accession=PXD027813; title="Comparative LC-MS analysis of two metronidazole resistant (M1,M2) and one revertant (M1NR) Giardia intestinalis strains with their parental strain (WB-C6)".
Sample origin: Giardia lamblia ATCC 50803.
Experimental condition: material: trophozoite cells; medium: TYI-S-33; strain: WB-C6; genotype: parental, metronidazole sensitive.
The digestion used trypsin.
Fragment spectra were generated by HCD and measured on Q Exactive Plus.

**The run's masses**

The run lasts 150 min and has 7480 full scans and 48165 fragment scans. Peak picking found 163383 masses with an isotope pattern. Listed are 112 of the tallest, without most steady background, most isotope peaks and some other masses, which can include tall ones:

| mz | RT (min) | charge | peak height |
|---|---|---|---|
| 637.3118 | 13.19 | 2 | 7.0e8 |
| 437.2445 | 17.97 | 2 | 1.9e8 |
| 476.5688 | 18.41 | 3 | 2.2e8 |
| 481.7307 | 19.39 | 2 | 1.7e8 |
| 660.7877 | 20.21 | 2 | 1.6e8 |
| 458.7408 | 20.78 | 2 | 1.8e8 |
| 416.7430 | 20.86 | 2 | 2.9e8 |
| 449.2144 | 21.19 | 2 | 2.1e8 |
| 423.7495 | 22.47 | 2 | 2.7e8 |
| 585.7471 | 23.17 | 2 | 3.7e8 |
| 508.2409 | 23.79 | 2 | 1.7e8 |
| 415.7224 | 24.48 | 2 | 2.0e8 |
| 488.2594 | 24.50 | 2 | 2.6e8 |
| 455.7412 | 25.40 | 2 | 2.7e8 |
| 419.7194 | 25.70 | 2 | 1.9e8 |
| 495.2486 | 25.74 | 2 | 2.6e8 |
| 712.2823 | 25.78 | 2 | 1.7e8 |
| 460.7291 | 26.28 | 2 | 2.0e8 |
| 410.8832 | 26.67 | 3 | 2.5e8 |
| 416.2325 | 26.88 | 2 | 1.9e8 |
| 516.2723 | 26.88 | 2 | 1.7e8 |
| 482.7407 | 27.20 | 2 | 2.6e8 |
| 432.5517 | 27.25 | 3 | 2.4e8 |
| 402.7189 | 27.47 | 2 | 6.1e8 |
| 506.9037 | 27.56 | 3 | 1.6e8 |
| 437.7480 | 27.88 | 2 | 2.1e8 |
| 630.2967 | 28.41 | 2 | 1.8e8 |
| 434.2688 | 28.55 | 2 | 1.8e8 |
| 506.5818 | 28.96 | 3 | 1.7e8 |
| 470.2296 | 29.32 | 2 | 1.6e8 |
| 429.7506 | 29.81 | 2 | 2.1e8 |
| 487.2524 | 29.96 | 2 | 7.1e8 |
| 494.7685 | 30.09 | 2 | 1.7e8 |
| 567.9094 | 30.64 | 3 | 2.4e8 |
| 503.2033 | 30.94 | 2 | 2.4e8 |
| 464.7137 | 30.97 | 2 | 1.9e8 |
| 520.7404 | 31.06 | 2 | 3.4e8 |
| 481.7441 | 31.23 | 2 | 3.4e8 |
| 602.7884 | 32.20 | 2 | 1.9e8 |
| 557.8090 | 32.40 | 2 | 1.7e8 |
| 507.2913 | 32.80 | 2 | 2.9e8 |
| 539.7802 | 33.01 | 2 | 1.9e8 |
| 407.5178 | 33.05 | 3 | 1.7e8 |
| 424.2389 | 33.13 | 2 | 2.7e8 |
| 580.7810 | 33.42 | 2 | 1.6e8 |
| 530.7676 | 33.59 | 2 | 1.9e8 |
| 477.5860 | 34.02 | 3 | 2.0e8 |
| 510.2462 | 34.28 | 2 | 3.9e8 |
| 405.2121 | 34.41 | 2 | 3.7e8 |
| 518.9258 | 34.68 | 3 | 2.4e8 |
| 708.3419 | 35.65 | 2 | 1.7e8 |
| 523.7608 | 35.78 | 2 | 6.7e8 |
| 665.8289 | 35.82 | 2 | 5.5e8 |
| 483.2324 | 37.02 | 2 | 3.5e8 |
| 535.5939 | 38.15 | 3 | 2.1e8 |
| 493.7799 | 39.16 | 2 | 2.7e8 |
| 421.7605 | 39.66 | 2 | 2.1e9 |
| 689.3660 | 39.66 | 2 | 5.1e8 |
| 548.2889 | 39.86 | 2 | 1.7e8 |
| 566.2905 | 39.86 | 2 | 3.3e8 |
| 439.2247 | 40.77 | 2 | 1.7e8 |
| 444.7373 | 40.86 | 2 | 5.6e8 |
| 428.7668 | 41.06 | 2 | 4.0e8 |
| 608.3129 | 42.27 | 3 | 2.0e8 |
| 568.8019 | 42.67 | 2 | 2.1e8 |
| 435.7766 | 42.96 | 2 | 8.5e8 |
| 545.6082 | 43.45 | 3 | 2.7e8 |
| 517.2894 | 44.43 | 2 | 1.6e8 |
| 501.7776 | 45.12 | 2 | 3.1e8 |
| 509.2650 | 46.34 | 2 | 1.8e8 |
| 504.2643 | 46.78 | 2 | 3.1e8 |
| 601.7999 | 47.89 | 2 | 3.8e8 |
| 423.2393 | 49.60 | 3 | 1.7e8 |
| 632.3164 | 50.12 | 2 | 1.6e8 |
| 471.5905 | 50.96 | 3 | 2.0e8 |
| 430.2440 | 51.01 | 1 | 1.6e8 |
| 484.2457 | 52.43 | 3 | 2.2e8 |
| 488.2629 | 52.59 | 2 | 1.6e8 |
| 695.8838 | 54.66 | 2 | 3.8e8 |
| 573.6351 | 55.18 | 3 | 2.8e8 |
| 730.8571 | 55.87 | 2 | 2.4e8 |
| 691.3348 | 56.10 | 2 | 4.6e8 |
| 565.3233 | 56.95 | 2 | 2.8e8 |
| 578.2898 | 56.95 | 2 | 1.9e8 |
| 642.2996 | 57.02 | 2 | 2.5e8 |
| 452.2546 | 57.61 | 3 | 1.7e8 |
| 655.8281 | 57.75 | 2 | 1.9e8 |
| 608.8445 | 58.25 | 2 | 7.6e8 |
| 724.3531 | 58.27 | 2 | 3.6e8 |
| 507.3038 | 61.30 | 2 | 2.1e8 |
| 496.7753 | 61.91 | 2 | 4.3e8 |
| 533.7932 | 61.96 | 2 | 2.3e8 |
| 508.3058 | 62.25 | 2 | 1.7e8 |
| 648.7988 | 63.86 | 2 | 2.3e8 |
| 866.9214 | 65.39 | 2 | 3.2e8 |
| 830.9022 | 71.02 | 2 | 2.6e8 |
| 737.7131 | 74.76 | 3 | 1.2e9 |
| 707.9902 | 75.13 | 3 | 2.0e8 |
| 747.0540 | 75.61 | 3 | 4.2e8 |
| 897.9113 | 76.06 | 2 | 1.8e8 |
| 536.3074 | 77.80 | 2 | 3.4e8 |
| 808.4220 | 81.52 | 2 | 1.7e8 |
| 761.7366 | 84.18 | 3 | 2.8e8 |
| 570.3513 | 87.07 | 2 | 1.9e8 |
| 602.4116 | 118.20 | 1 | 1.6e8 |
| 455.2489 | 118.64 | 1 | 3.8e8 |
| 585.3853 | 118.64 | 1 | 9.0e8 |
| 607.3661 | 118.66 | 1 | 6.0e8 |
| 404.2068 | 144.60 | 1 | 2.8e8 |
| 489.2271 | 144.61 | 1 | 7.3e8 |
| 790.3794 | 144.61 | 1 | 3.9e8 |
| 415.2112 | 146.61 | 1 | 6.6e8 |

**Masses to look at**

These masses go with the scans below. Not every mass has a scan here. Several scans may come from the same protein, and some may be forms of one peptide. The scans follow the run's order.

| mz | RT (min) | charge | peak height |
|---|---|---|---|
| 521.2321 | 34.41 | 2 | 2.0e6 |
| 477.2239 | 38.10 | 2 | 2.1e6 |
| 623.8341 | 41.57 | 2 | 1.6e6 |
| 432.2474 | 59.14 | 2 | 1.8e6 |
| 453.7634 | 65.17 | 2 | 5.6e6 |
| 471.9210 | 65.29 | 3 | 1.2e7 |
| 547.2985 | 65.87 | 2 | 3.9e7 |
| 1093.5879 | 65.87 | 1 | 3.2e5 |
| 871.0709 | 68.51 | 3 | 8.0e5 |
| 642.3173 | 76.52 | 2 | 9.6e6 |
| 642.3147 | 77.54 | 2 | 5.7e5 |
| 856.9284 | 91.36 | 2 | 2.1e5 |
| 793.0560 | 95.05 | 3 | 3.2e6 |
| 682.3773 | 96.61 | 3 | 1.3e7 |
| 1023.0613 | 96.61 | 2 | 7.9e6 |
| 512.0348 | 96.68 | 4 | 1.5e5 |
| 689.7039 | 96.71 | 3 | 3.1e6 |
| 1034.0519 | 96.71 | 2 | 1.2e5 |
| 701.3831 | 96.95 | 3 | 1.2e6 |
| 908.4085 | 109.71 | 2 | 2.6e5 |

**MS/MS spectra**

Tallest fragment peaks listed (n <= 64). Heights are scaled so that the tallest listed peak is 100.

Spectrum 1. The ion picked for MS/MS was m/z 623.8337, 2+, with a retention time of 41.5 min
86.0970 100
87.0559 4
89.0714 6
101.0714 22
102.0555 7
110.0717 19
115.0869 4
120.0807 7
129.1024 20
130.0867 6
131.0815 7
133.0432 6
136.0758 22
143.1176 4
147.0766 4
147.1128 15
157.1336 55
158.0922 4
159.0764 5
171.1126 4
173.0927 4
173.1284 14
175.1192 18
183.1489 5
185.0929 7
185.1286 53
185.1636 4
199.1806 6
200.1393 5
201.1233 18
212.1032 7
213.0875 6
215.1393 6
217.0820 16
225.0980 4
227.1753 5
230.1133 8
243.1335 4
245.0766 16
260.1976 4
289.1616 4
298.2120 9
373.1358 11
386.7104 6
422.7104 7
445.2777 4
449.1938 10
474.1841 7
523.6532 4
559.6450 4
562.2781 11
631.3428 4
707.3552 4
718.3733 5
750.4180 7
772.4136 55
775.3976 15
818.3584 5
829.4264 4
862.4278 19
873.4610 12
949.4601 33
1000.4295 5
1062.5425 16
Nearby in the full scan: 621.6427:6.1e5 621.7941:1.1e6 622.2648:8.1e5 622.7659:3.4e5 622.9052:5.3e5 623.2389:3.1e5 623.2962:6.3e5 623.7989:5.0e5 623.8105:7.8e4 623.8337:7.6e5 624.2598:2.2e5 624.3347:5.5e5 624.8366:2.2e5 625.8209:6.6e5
Fragment annotation:
86.0970 L/I immonium
157.1336 a2
185.1286 b2
949.4601 y10
129.1024 y1-H2O
862.4278 y9
201.1233 int LS
1062.5425 y11
147.1128 y1
775.3976 y8
173.1284 int LS-CO
298.2120 b3
102.0555 E immonium
422.7104 y9-H2O 2+
130.0867 y1-NH3
199.1806 int IL-CO
718.3733 y7
227.1753 int IL
631.3428 y6
260.1976 y2
87.0559 N immonium
445.2777 y4
Rank 1: AILSSGSGENALK
Certainty: secure, 99%
Alternative assignments: n/a
Protein: Sec1 family protein (GL50803_0013528, A8BKM0)

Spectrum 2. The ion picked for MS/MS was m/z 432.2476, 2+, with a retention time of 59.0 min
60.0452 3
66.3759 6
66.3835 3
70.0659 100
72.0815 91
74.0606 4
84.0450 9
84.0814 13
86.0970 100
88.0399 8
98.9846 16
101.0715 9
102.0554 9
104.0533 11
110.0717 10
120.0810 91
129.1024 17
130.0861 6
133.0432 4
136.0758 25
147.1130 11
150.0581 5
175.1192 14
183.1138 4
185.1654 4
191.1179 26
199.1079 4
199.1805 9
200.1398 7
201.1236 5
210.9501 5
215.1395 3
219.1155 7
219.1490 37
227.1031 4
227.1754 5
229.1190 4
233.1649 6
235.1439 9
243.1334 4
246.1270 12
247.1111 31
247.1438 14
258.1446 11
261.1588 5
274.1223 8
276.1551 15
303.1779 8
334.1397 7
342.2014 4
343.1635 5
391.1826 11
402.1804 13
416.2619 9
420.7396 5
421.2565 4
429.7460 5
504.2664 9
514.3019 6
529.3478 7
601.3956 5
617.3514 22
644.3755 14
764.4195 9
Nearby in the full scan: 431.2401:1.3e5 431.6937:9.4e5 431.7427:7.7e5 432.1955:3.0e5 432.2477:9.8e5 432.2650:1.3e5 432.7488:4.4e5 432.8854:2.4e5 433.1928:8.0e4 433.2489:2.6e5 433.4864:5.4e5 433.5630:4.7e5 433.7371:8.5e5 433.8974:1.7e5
Fragment annotation:
86.0970 L/I immonium
120.0810 F immonium
72.0815 V immonium
219.1490 a2
617.3514 y5
129.1024 y1-H2O
276.1551 y2
247.1438 b2
84.0814 K-NH3 immonium
258.1446 y2-H2O
147.1130 y1
391.1826 y3
84.0450 E-H2O immonium
199.1805 int LL-CO
102.0554 E immonium
764.4195 y6
504.2664 y4
88.0399 D immonium
233.1649 int FL-CO
130.0861 y1-NH3
227.1754 int LL
201.1236 int LD-CO
261.1588 int FL
229.1190 int LD
342.2014 int LLD
Rank 1: VFLLDEK
Certainty: secure, 99%
Alternative assignments: n/a
Protein: Sec1 family protein (GL50803_0013528, A8BKM0)

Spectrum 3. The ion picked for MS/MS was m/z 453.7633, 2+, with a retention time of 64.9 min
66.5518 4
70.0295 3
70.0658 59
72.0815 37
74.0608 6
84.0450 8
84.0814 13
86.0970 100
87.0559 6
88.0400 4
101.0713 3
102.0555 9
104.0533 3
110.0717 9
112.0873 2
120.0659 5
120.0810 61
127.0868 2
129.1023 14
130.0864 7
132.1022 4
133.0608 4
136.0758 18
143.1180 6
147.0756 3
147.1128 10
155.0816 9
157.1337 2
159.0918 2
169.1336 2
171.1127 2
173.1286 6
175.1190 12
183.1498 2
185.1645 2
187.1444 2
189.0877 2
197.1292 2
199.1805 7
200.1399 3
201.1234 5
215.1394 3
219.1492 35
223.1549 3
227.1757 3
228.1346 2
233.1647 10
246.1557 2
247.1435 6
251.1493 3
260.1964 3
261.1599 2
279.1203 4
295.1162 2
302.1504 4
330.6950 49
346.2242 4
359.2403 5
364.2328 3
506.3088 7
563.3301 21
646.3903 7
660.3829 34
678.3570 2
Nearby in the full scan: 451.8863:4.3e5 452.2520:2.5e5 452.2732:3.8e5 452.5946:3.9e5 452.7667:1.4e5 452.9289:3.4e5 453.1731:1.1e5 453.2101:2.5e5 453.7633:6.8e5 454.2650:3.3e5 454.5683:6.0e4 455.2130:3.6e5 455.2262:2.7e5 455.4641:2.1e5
Fragment annotation:
86.0970 L/I immonium
120.0810 F immonium
70.0658 P immonium
330.6950 y6 2+
72.0815 V immonium
219.1492 a2
660.3829 y6
563.3301 y5
175.1190 y1
233.1647 int FL-CO
155.0816 int PG
506.3088 y4
247.1435 b2
359.2403 y3
302.1504 int PGF
127.0868 int PG-CO
261.1599 int FL
246.1557 y2
197.1292 int VP
112.0873 R-NH3 immonium
169.1336 int VP-CO
Rank 1: FVPGFLAR
Certainty: secure, 99%
Alternative assignments: n/a
Protein: Xaa-Pro dipeptidase (GL50803_0017327, A8BK79)

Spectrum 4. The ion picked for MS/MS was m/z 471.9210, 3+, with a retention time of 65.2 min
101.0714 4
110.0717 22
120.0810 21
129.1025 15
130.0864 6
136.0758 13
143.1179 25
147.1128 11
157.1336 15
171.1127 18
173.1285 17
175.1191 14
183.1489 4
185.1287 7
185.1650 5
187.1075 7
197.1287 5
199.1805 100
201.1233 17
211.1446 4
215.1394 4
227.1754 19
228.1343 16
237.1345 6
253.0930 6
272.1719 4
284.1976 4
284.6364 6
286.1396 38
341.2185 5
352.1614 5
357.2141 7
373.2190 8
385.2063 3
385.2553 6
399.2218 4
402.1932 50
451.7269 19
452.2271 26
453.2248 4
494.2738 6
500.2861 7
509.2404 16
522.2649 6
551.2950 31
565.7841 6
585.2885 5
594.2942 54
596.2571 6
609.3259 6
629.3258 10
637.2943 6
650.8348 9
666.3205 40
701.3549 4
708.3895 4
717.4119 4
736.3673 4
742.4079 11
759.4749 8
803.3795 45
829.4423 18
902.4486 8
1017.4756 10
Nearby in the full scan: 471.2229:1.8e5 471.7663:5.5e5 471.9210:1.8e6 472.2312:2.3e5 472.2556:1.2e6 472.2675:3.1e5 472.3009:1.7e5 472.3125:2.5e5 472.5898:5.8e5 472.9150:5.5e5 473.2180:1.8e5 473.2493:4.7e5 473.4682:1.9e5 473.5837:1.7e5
Fragment annotation:
199.1805 a2
594.2942 y11 2+
402.1932 y7 2+
803.3795 y7
666.3205 y6
286.1396 int GLD
551.2950 y5
452.2271 y4
143.1179 int IG-CO
110.0717 H immonium
227.1754 b2
451.7269 y8 2+
171.1127 int IG
509.2404 y9 2+
175.1191 y1
136.0758 Y immonium
1017.4756 y9
650.8348 y12 2+
902.4486 y8
237.1345 int VH
565.7841 y10 2+
253.0930 int HD
352.1614 int DVH
585.2885 y11-H2O 2+
284.1976 b3
399.2218 int IGLD
385.2063 int GLDV
Rank 1: LIGLDVHDVGGYR
Certainty: secure, 99%
Alternative assignments: n/a
Protein: Xaa-Pro dipeptidase (GL50803_0017327, A8BK79)

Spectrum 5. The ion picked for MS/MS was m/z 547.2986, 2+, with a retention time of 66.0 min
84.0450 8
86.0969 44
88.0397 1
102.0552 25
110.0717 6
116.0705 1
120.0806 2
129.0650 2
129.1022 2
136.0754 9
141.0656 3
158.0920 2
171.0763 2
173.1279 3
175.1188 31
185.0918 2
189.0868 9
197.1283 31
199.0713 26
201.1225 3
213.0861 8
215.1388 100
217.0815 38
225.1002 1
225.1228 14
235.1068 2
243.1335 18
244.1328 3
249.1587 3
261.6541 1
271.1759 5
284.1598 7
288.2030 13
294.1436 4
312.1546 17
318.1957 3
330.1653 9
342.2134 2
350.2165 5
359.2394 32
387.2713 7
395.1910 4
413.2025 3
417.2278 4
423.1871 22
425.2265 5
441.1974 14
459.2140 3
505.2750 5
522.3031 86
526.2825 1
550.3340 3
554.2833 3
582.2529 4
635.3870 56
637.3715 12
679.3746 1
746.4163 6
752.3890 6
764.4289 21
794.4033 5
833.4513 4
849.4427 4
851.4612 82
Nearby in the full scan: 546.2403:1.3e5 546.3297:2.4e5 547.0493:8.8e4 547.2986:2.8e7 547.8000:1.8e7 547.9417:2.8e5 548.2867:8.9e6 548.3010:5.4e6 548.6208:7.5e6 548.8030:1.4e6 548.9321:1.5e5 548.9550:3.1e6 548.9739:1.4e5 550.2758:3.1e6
Fragment annotation:
215.1388 a2
522.3031 y4
851.4612 y7
635.3870 y5
86.0969 L/I immonium
217.0815 int SE
359.2394 y3
175.1188 y1
199.0713 int SE-H2O
102.0552 a1
764.4289 y6
243.1335 b2
312.1546 b3-H2O
441.1974 b4-H2O
225.1228 b2-H2O
288.2030 y2
136.0754 Y immonium
330.1653 b3
189.0868 int SE-CO
84.0450 E-H2O immonium
746.4163 y6-H2O
271.1759 y2-NH3
505.2750 y4-NH3
833.4513 y7-H2O
417.2278 y7-H2O 2+
554.2833 b5-H2O
201.1225 int LS
318.1957 y5 2+
173.1279 int LS-CO
342.2134 y3-NH3
235.1068 int YA
158.0920 y1-NH3
261.6541 y4 2+
Rank 1: ELSEIYALR
Certainty: secure, 99%
Alternative assignments: n/a
Protein: Xaa-Pro dipeptidase (GL50803_0017327, A8BK79)

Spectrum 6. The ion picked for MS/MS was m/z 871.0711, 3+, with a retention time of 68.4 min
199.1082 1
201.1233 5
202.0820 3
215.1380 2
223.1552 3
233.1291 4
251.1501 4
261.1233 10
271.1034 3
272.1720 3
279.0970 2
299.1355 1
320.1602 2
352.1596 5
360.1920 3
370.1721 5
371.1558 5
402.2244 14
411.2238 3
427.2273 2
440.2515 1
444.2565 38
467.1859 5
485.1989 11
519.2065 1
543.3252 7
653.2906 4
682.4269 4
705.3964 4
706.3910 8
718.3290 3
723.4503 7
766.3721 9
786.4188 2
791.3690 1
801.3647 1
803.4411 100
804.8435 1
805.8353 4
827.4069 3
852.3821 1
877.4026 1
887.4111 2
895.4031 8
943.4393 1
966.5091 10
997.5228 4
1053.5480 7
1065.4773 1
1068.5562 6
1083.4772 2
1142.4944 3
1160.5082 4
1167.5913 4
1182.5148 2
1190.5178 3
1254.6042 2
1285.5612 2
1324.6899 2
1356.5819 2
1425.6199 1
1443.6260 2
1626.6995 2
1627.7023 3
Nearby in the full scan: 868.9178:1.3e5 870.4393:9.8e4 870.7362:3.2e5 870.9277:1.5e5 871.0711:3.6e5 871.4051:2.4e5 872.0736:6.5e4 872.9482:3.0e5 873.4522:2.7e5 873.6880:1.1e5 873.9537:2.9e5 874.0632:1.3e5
Fragment annotation:
803.4411 y7
444.2565 y4
402.2244 y7 2+
485.1989 b6
261.1233 int YP
966.5091 y8
766.3721 b9
706.3910 y6
543.3252 y5
1053.5480 y9
371.1558 int PSAD
370.1721 b5
352.1596 b5-H2O
467.1859 b6-H2O
1167.5913 y10
233.1291 int YP-CO
653.2906 b8
360.1920 int PYV
202.0820 int SN
1627.7023 b18-H2O isotope
411.2238 int PALE
1254.6042 y11
1285.5612 b14
1443.6260 b16
1626.6995 b18-H2O
1356.5819 b15
786.4188 y7-NH3
427.2273 y4-NH3
877.4026 b10-H2O
1425.6199 b16-H2O
299.1355 b4
1065.4773 b12-H2O
Rank 1: GGPSADPALESTSDASNSYPYVPATR with an M+1 precursor
Certainty: secure, 99%
Alternative assignments: n/a
Protein: Sec1 family protein (GL50803_0013528, A8BKM0)

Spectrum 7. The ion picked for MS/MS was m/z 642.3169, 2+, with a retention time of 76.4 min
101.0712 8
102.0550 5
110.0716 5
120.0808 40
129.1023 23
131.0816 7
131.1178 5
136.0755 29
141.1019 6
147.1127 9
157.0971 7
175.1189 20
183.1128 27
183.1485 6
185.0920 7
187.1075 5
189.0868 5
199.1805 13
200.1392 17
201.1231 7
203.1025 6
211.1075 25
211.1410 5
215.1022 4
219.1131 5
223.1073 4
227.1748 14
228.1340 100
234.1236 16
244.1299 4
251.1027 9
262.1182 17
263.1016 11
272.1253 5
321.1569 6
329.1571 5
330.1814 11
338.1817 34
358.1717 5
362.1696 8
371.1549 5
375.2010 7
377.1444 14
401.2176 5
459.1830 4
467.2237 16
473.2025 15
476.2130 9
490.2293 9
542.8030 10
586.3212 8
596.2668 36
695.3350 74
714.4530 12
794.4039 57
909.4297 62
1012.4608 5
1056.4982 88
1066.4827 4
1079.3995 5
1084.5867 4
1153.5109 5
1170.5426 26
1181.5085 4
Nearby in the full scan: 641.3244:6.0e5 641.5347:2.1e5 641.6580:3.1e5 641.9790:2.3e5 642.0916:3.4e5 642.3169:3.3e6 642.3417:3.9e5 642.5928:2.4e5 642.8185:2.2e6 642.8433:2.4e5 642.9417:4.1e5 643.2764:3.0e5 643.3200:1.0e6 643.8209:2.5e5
Fragment annotation:
228.1340 b2
1056.4982 y8
695.3350 y5
909.4297 y7
794.4039 y6
120.0808 F immonium
596.2668 y4
338.1817 y2
136.0755 Y immonium
1170.5426 y9
211.1075 b2-NH3
175.1189 y1
262.1182 int NF
200.1392 a2
234.1236 int NF-CO
467.2237 y3
473.2025 b4-NH3
377.1444 int NFD
263.1016 int FD
476.2130 int NFDV
490.2293 b4
362.1696 int FDV
375.2010 b3
321.1569 y2-NH3
102.0550 E immonium
1153.5109 y9-NH3
358.1717 b3-NH3
187.1075 int DV-CO
215.1022 int DV
Rank 1: INFDVVEEYR
Certainty: secure, 99%
Alternative assignments: n/a
Protein: Xaa-Pro dipeptidase (GL50803_0017327, A8BK79)

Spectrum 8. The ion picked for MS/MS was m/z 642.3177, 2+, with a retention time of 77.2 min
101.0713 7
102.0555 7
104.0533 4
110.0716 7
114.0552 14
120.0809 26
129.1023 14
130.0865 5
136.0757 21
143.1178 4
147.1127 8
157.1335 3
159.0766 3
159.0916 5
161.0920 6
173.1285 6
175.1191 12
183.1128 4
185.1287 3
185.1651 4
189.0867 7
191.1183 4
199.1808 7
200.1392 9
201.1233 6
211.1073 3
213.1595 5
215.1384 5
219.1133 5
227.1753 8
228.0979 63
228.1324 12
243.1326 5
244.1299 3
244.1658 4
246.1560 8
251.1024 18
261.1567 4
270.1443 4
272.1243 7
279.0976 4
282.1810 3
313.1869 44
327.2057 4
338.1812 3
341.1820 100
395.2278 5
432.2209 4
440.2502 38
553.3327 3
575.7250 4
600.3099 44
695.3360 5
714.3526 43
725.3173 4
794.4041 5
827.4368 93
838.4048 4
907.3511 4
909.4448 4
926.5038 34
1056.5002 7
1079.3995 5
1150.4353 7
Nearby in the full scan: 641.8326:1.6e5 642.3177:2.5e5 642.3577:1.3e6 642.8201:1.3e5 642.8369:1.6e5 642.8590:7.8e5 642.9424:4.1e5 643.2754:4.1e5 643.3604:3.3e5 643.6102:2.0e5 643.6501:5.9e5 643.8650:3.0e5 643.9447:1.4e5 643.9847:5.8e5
Same precursor as scan 7. Recurring here: that scan's b2, y1, y2, y5, y6 and y8.
Fragment annotation:
120.0809 F immonium
136.0757 Y immonium
228.1324 b2
175.1191 y1
200.1392 a2
102.0555 E immonium
1056.5002 y8
695.3360 y5
794.4041 y6
338.1812 y2
211.1073 b2-NH3
Rank 1: INFDVVEEYR
Certainty: favoured, 80%
Alternative assignments: n/a
Protein: Xaa-Pro dipeptidase (GL50803_0017327, A8BK79), if the peptide is right

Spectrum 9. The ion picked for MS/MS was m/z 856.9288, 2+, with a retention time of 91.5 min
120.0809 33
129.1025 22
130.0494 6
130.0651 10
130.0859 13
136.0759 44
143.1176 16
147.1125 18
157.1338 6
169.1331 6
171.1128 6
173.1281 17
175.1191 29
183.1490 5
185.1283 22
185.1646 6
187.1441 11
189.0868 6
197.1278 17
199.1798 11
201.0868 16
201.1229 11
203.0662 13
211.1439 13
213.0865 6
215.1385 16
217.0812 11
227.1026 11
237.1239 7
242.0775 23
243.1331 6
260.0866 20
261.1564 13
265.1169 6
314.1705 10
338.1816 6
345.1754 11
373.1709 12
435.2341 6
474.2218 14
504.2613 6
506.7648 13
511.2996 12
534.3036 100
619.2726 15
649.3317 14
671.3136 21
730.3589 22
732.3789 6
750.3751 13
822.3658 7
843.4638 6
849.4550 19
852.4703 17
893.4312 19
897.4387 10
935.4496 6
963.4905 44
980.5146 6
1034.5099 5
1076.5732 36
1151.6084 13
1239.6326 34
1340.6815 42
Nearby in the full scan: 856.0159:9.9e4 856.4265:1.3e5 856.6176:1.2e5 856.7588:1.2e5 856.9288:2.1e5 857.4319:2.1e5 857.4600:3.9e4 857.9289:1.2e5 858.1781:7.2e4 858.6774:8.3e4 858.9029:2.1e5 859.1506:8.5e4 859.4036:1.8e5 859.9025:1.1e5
Fragment annotation:
534.3036 y4
963.4905 y8
136.0759 Y immonium
1340.6815 y11
1076.5732 y9
1239.6326 y10
175.1191 y1
242.0775 b3-H2O
260.0866 b3
849.4550 y7
173.1281 int SL-CO
197.1278 int PV
143.1176 int GI-CO
215.1385 int IT
619.2726 b6-H2O
474.2218 b5
649.3317 y5
750.3751 b7
203.0662 b2
373.1709 b4
201.1229 int SL
187.1441 int IT-CO
345.1754 a4
237.1239 int TY-CO
338.1816 y2
171.1128 int GI
213.0865 int DP
169.1331 int PV-CO
265.1169 int TY
Rank 1: DSGITYLNSLDPVYR
Certainty: secure, 99%
Alternative assignments: n/a
Protein: Sec1 family protein (GL50803_0013528, A8BKM0)

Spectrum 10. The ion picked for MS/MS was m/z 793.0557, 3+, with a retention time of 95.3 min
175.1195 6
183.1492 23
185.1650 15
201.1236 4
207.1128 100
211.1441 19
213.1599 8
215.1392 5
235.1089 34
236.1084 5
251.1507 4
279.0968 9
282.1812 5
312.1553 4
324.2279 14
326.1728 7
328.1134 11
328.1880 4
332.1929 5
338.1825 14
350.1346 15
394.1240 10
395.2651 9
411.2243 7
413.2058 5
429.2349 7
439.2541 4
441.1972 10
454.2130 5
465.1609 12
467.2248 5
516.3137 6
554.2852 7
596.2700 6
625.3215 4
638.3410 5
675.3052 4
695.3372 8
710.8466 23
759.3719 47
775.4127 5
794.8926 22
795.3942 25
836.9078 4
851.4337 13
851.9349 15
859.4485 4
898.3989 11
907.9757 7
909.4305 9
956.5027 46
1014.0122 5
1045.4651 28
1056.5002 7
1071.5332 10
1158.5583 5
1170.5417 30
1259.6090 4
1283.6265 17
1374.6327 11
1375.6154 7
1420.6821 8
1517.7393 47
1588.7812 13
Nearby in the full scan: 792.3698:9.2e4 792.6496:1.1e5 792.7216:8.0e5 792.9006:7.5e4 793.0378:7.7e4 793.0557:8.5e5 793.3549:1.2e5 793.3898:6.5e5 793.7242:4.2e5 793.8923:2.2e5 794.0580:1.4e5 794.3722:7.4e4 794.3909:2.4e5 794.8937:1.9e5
Fragment annotation:
207.1128 a2
1517.7393 y12
759.3719 y12 2+
956.5027 y16 2+
235.1089 b2
1170.5417 y9
795.3942 y13 2+ isotope
183.1492 int PI-CO
710.8466 y11 2+
794.8926 y13 2+
211.1441 int PI
1283.6265 y10
350.1346 b3
851.9349 y14 2+ isotope
324.2279 int PII
338.1825 y2
851.4337 y14 2+
1588.7812 y13
465.1609 b4
328.1134 int DDP
441.1972 int DDPI
1071.5332 y18 2+
394.1240 int YDD
395.2651 int PIIA
279.0968 int YD
909.4305 y7
695.3372 y5
1420.6821 y11
907.9757 y15 2+
1056.5002 y8
326.1728 int DPI
175.1195 y1
596.2700 y4
282.1812 int IAP
1014.0122 y17 2+
467.2248 y3
675.3052 b6
439.2541 int DPII
251.1507 int HI
328.1880 int VVE
Rank 1: AYDDPIIAPHINFDVVEEYR with an M+1 precursor
Certainty: secure, 99%
Alternative assignments: n/a
Protein: Xaa-Pro dipeptidase (GL50803_0017327, A8BK79)

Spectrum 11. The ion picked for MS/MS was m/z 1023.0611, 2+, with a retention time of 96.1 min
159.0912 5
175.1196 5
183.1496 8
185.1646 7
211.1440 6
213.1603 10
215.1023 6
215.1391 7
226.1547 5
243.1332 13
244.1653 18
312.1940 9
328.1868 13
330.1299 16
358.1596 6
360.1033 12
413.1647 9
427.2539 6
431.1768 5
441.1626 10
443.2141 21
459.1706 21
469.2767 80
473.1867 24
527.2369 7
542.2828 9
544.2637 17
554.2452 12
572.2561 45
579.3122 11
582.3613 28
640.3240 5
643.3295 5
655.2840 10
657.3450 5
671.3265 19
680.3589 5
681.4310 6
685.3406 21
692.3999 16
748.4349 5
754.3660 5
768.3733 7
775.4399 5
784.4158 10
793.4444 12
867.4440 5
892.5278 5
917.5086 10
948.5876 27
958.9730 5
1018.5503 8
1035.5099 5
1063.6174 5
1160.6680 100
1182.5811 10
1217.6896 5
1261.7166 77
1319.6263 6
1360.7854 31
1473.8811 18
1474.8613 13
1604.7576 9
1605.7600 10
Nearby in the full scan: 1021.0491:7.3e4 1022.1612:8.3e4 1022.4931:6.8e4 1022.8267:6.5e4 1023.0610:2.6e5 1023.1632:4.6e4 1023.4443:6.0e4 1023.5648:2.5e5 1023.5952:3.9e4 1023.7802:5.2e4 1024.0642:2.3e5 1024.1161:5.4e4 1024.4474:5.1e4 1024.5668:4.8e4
Fragment annotation:
1160.6680 y12
469.2767 y5
1261.7166 y13
572.2561 b5
1360.7854 y14
582.3613 y6
948.5876 y10
473.1867 b4
685.3406 b6
459.1706 int EDDV
443.2141 int DDVL
244.1653 y2
1473.8811 y15
544.2637 a5
330.1299 int DDV
328.1868 int DVL
243.1332 b2
360.1033 int EDD
554.2452 b5-H2O
579.3122 int PDGPIV
213.1603 int VL
784.4158 b7
183.1496 int PI-CO
215.1391 a2
185.1646 int VL-CO
211.1440 int PI
427.2539 int DVLV
358.1596 b3
215.1023 int DV
681.4310 y7
657.3450 a6
1063.6174 y11
867.4440 b8-H2O
226.1547 y2-H2O
Rank 1: IEDDVLVTPDGPIVLPGAPK
Certainty: secure, 99%
Alternative assignments: n/a
Protein: Xaa-Pro dipeptidase (GL50803_0017327, A8BK79)

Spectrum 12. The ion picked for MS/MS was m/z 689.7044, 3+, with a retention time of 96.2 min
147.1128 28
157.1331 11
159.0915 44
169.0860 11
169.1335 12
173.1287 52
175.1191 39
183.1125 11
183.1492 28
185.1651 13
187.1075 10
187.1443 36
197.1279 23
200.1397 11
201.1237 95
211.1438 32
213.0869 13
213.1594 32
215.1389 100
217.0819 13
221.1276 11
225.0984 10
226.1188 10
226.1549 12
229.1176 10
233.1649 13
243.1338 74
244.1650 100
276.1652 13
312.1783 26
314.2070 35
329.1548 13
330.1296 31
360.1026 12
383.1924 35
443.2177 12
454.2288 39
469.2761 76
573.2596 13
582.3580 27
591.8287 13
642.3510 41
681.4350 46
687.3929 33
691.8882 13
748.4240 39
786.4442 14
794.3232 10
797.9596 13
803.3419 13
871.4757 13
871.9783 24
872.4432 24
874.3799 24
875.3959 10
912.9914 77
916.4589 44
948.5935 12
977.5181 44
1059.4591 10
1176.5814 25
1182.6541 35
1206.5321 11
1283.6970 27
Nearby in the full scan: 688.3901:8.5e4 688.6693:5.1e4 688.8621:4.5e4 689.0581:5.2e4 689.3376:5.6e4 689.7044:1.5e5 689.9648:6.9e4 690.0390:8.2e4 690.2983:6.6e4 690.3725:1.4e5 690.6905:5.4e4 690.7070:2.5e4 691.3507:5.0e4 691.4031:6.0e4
Compared with scan 11, this peptide measures about 21.98 Da heavier. Shared peaks include that scan's b2, y2, y5, y6, y7 and y10. Moved by the same mass: scan 11's y12 to 1182.6541, y13 to 1283.6970.
Fragment annotation:
215.1389 a2
244.1650 y2
201.1237 int VT
912.9914 y18 2+
469.2761 y5
243.1338 b2
173.1287 int VT-CO
681.4350 y7
977.5181 y19 2+
642.3510 y13 2+
748.4240 y15 2+
1182.6541 y12
314.2070 int LVT
213.1594 int VL
211.1438 int PI
330.1296 int DDV
147.1128 y1
183.1492 int PI-CO
1283.6970 y13
582.3580 y6
185.1651 int VL-CO
691.8882 y14 2+
797.9596 y16 2+
591.8287 y12 2+
226.1549 y2-H2O
360.1026 int EDD
948.5935 y10
183.1125 int VT-H2O
226.1188 int PGA
Rank 1: IEDDVLVTPDGPIVLPGAPK and a sodium ion in place of a proton (+21.982 Da), position not fixed by the fragments
Certainty: probable, 90%
Alternative assignments: n/a
Protein: Xaa-Pro dipeptidase (GL50803_0017327, A8BK79)

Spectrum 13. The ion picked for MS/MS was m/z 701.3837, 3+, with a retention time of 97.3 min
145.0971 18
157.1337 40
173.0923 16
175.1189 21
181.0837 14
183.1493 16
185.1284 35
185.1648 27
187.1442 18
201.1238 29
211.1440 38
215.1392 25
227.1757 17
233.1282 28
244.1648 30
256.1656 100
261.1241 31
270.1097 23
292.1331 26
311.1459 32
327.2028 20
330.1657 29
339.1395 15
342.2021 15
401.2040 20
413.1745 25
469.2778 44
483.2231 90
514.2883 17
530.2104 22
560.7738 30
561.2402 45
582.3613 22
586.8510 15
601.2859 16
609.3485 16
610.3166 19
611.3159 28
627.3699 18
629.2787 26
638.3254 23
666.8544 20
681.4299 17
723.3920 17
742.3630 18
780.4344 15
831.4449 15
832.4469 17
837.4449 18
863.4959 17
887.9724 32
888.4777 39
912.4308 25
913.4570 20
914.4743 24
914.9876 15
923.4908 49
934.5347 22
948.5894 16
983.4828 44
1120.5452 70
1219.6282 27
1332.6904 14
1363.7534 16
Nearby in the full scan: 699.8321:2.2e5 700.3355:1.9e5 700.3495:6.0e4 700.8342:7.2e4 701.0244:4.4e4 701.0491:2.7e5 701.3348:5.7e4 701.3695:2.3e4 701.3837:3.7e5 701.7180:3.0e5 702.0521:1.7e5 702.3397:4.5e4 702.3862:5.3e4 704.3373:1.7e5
Fragment annotation:
469.2778 y5
244.1648 y2
629.2787 b5
530.2104 b4
582.3613 y6
742.3630 b6
681.4299 y7
601.2859 a5
948.5894 y10
Rank 1: [+57.0215]-IEDDVLVTPDGPIVLPGAPK
Certainty: outside chance, 20%
Alternative assignments: IED[+57.0215]DVLVTPDGPIVLPGAPK [outside chance, 5%]; IEDD[+57.0215]VLVTPDGPIVLPGAPK [outside chance, 5%]; IE[+57.0215]DDVLVTPDGPIVLPGAPK [outside chance, 5%]
Protein: Xaa-Pro dipeptidase (GL50803_0017327, A8BK79), if the peptide is right

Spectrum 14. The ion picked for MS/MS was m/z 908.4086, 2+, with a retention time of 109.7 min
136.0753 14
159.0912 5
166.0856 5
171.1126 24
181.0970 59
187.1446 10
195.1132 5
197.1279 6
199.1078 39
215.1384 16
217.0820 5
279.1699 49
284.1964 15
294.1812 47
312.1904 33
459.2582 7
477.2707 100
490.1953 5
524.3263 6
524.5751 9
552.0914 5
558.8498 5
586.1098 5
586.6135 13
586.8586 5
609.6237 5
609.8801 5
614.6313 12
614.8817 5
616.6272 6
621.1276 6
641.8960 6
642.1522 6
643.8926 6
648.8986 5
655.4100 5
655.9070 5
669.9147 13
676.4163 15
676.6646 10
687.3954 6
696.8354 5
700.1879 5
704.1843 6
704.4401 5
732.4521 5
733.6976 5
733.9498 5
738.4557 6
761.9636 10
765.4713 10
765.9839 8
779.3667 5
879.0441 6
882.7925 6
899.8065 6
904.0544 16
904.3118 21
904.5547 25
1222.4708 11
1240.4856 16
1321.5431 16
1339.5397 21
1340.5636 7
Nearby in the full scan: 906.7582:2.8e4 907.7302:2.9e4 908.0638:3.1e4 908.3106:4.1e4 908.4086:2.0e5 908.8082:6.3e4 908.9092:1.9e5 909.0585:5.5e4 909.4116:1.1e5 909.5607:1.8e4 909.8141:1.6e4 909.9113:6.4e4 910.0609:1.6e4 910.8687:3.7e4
Fragment annotation:
477.2707 y4
279.1699 y2
294.1812 int PTI-H2O
312.1904 int PTI
1339.5397 b13
1321.5431 b13-H2O
1240.4856 b12
1222.4708 b12-H2O
459.2582 y4-H2O
166.0856 y1
217.0820 b2
490.1953 b5-H2O
Rank 1: SEGSFTDQMEAGVPTIF
Certainty: probable, 90%
Alternative assignments: n/a
Protein: Xaa-Pro dipeptidase (GL50803_0017327, A8BK79)

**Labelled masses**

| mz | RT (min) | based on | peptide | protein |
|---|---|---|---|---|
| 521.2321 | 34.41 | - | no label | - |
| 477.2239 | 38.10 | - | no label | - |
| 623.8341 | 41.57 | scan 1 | AILSSGSGENALK | Sec1 family protein (A8BKM0) |
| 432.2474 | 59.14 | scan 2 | VFLLDEK | Sec1 family protein (A8BKM0) |
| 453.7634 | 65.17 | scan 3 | FVPGFLAR | Xaa-Pro dipeptidase (A8BK79) |
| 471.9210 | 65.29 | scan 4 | LIGLDVHDVGGYR | Xaa-Pro dipeptidase (A8BK79) |
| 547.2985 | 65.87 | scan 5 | ELSEIYALR | Xaa-Pro dipeptidase (A8BK79) |
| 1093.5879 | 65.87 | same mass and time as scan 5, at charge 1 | ELSEIYALR | Xaa-Pro dipeptidase (A8BK79) |
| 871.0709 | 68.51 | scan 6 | GGPSADPALESTSDASNSYPYVPATR with an M+1 precursor | Sec1 family protein (A8BKM0) |
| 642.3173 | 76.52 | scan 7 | INFDVVEEYR | Xaa-Pro dipeptidase (A8BK79) |
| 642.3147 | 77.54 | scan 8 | INFDVVEEYR (uncertain) | Xaa-Pro dipeptidase (A8BK79), if the peptide is right |
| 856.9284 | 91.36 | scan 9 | DSGITYLNSLDPVYR | Sec1 family protein (A8BKM0) |
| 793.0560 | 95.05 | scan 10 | AYDDPIIAPHINFDVVEEYR with an M+1 precursor | Xaa-Pro dipeptidase (A8BK79) |
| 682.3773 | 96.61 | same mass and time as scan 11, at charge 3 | IEDDVLVTPDGPIVLPGAPK | Xaa-Pro dipeptidase (A8BK79) |
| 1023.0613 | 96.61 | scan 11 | IEDDVLVTPDGPIVLPGAPK | Xaa-Pro dipeptidase (A8BK79) |
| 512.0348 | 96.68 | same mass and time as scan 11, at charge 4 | IEDDVLVTPDGPIVLPGAPK | Xaa-Pro dipeptidase (A8BK79) |
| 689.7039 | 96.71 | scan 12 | IEDDVLVTPDGPIVLPGAPK with a sodium ion in place of a proton (+21.982 Da) (unlocalised) | Xaa-Pro dipeptidase (A8BK79) |
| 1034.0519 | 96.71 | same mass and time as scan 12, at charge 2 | IEDDVLVTPDGPIVLPGAPK with a sodium ion in place of a proton (+21.982 Da); the site is not settled | Xaa-Pro dipeptidase (A8BK79) |
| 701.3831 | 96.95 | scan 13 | [+57.0215]-IEDDVLVTPDGPIVLPGAPK (only a guess) | Xaa-Pro dipeptidase (A8BK79), if the peptide is right |
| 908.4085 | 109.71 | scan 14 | SEGSFTDQMEAGVPTIF | Xaa-Pro dipeptidase (A8BK79) |

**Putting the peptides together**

- Scans 1, 2, 6 and 9: 4 peptides of Sec1 family protein (GL50803_0013528, A8BKM0). These scans cover residues 37-43, 267-281, 503-515 and 520-545 of its 641 residues.
- Scans 3, 4, 5, 7, 10, 11, 12 and 14: 7 peptides of Xaa-Pro dipeptidase (GL50803_0017327, A8BK79). These scans cover residues 306-322, 330-342, 376-403 and 411-439 of its 444 residues. Scans 8 and 13 may belong here too.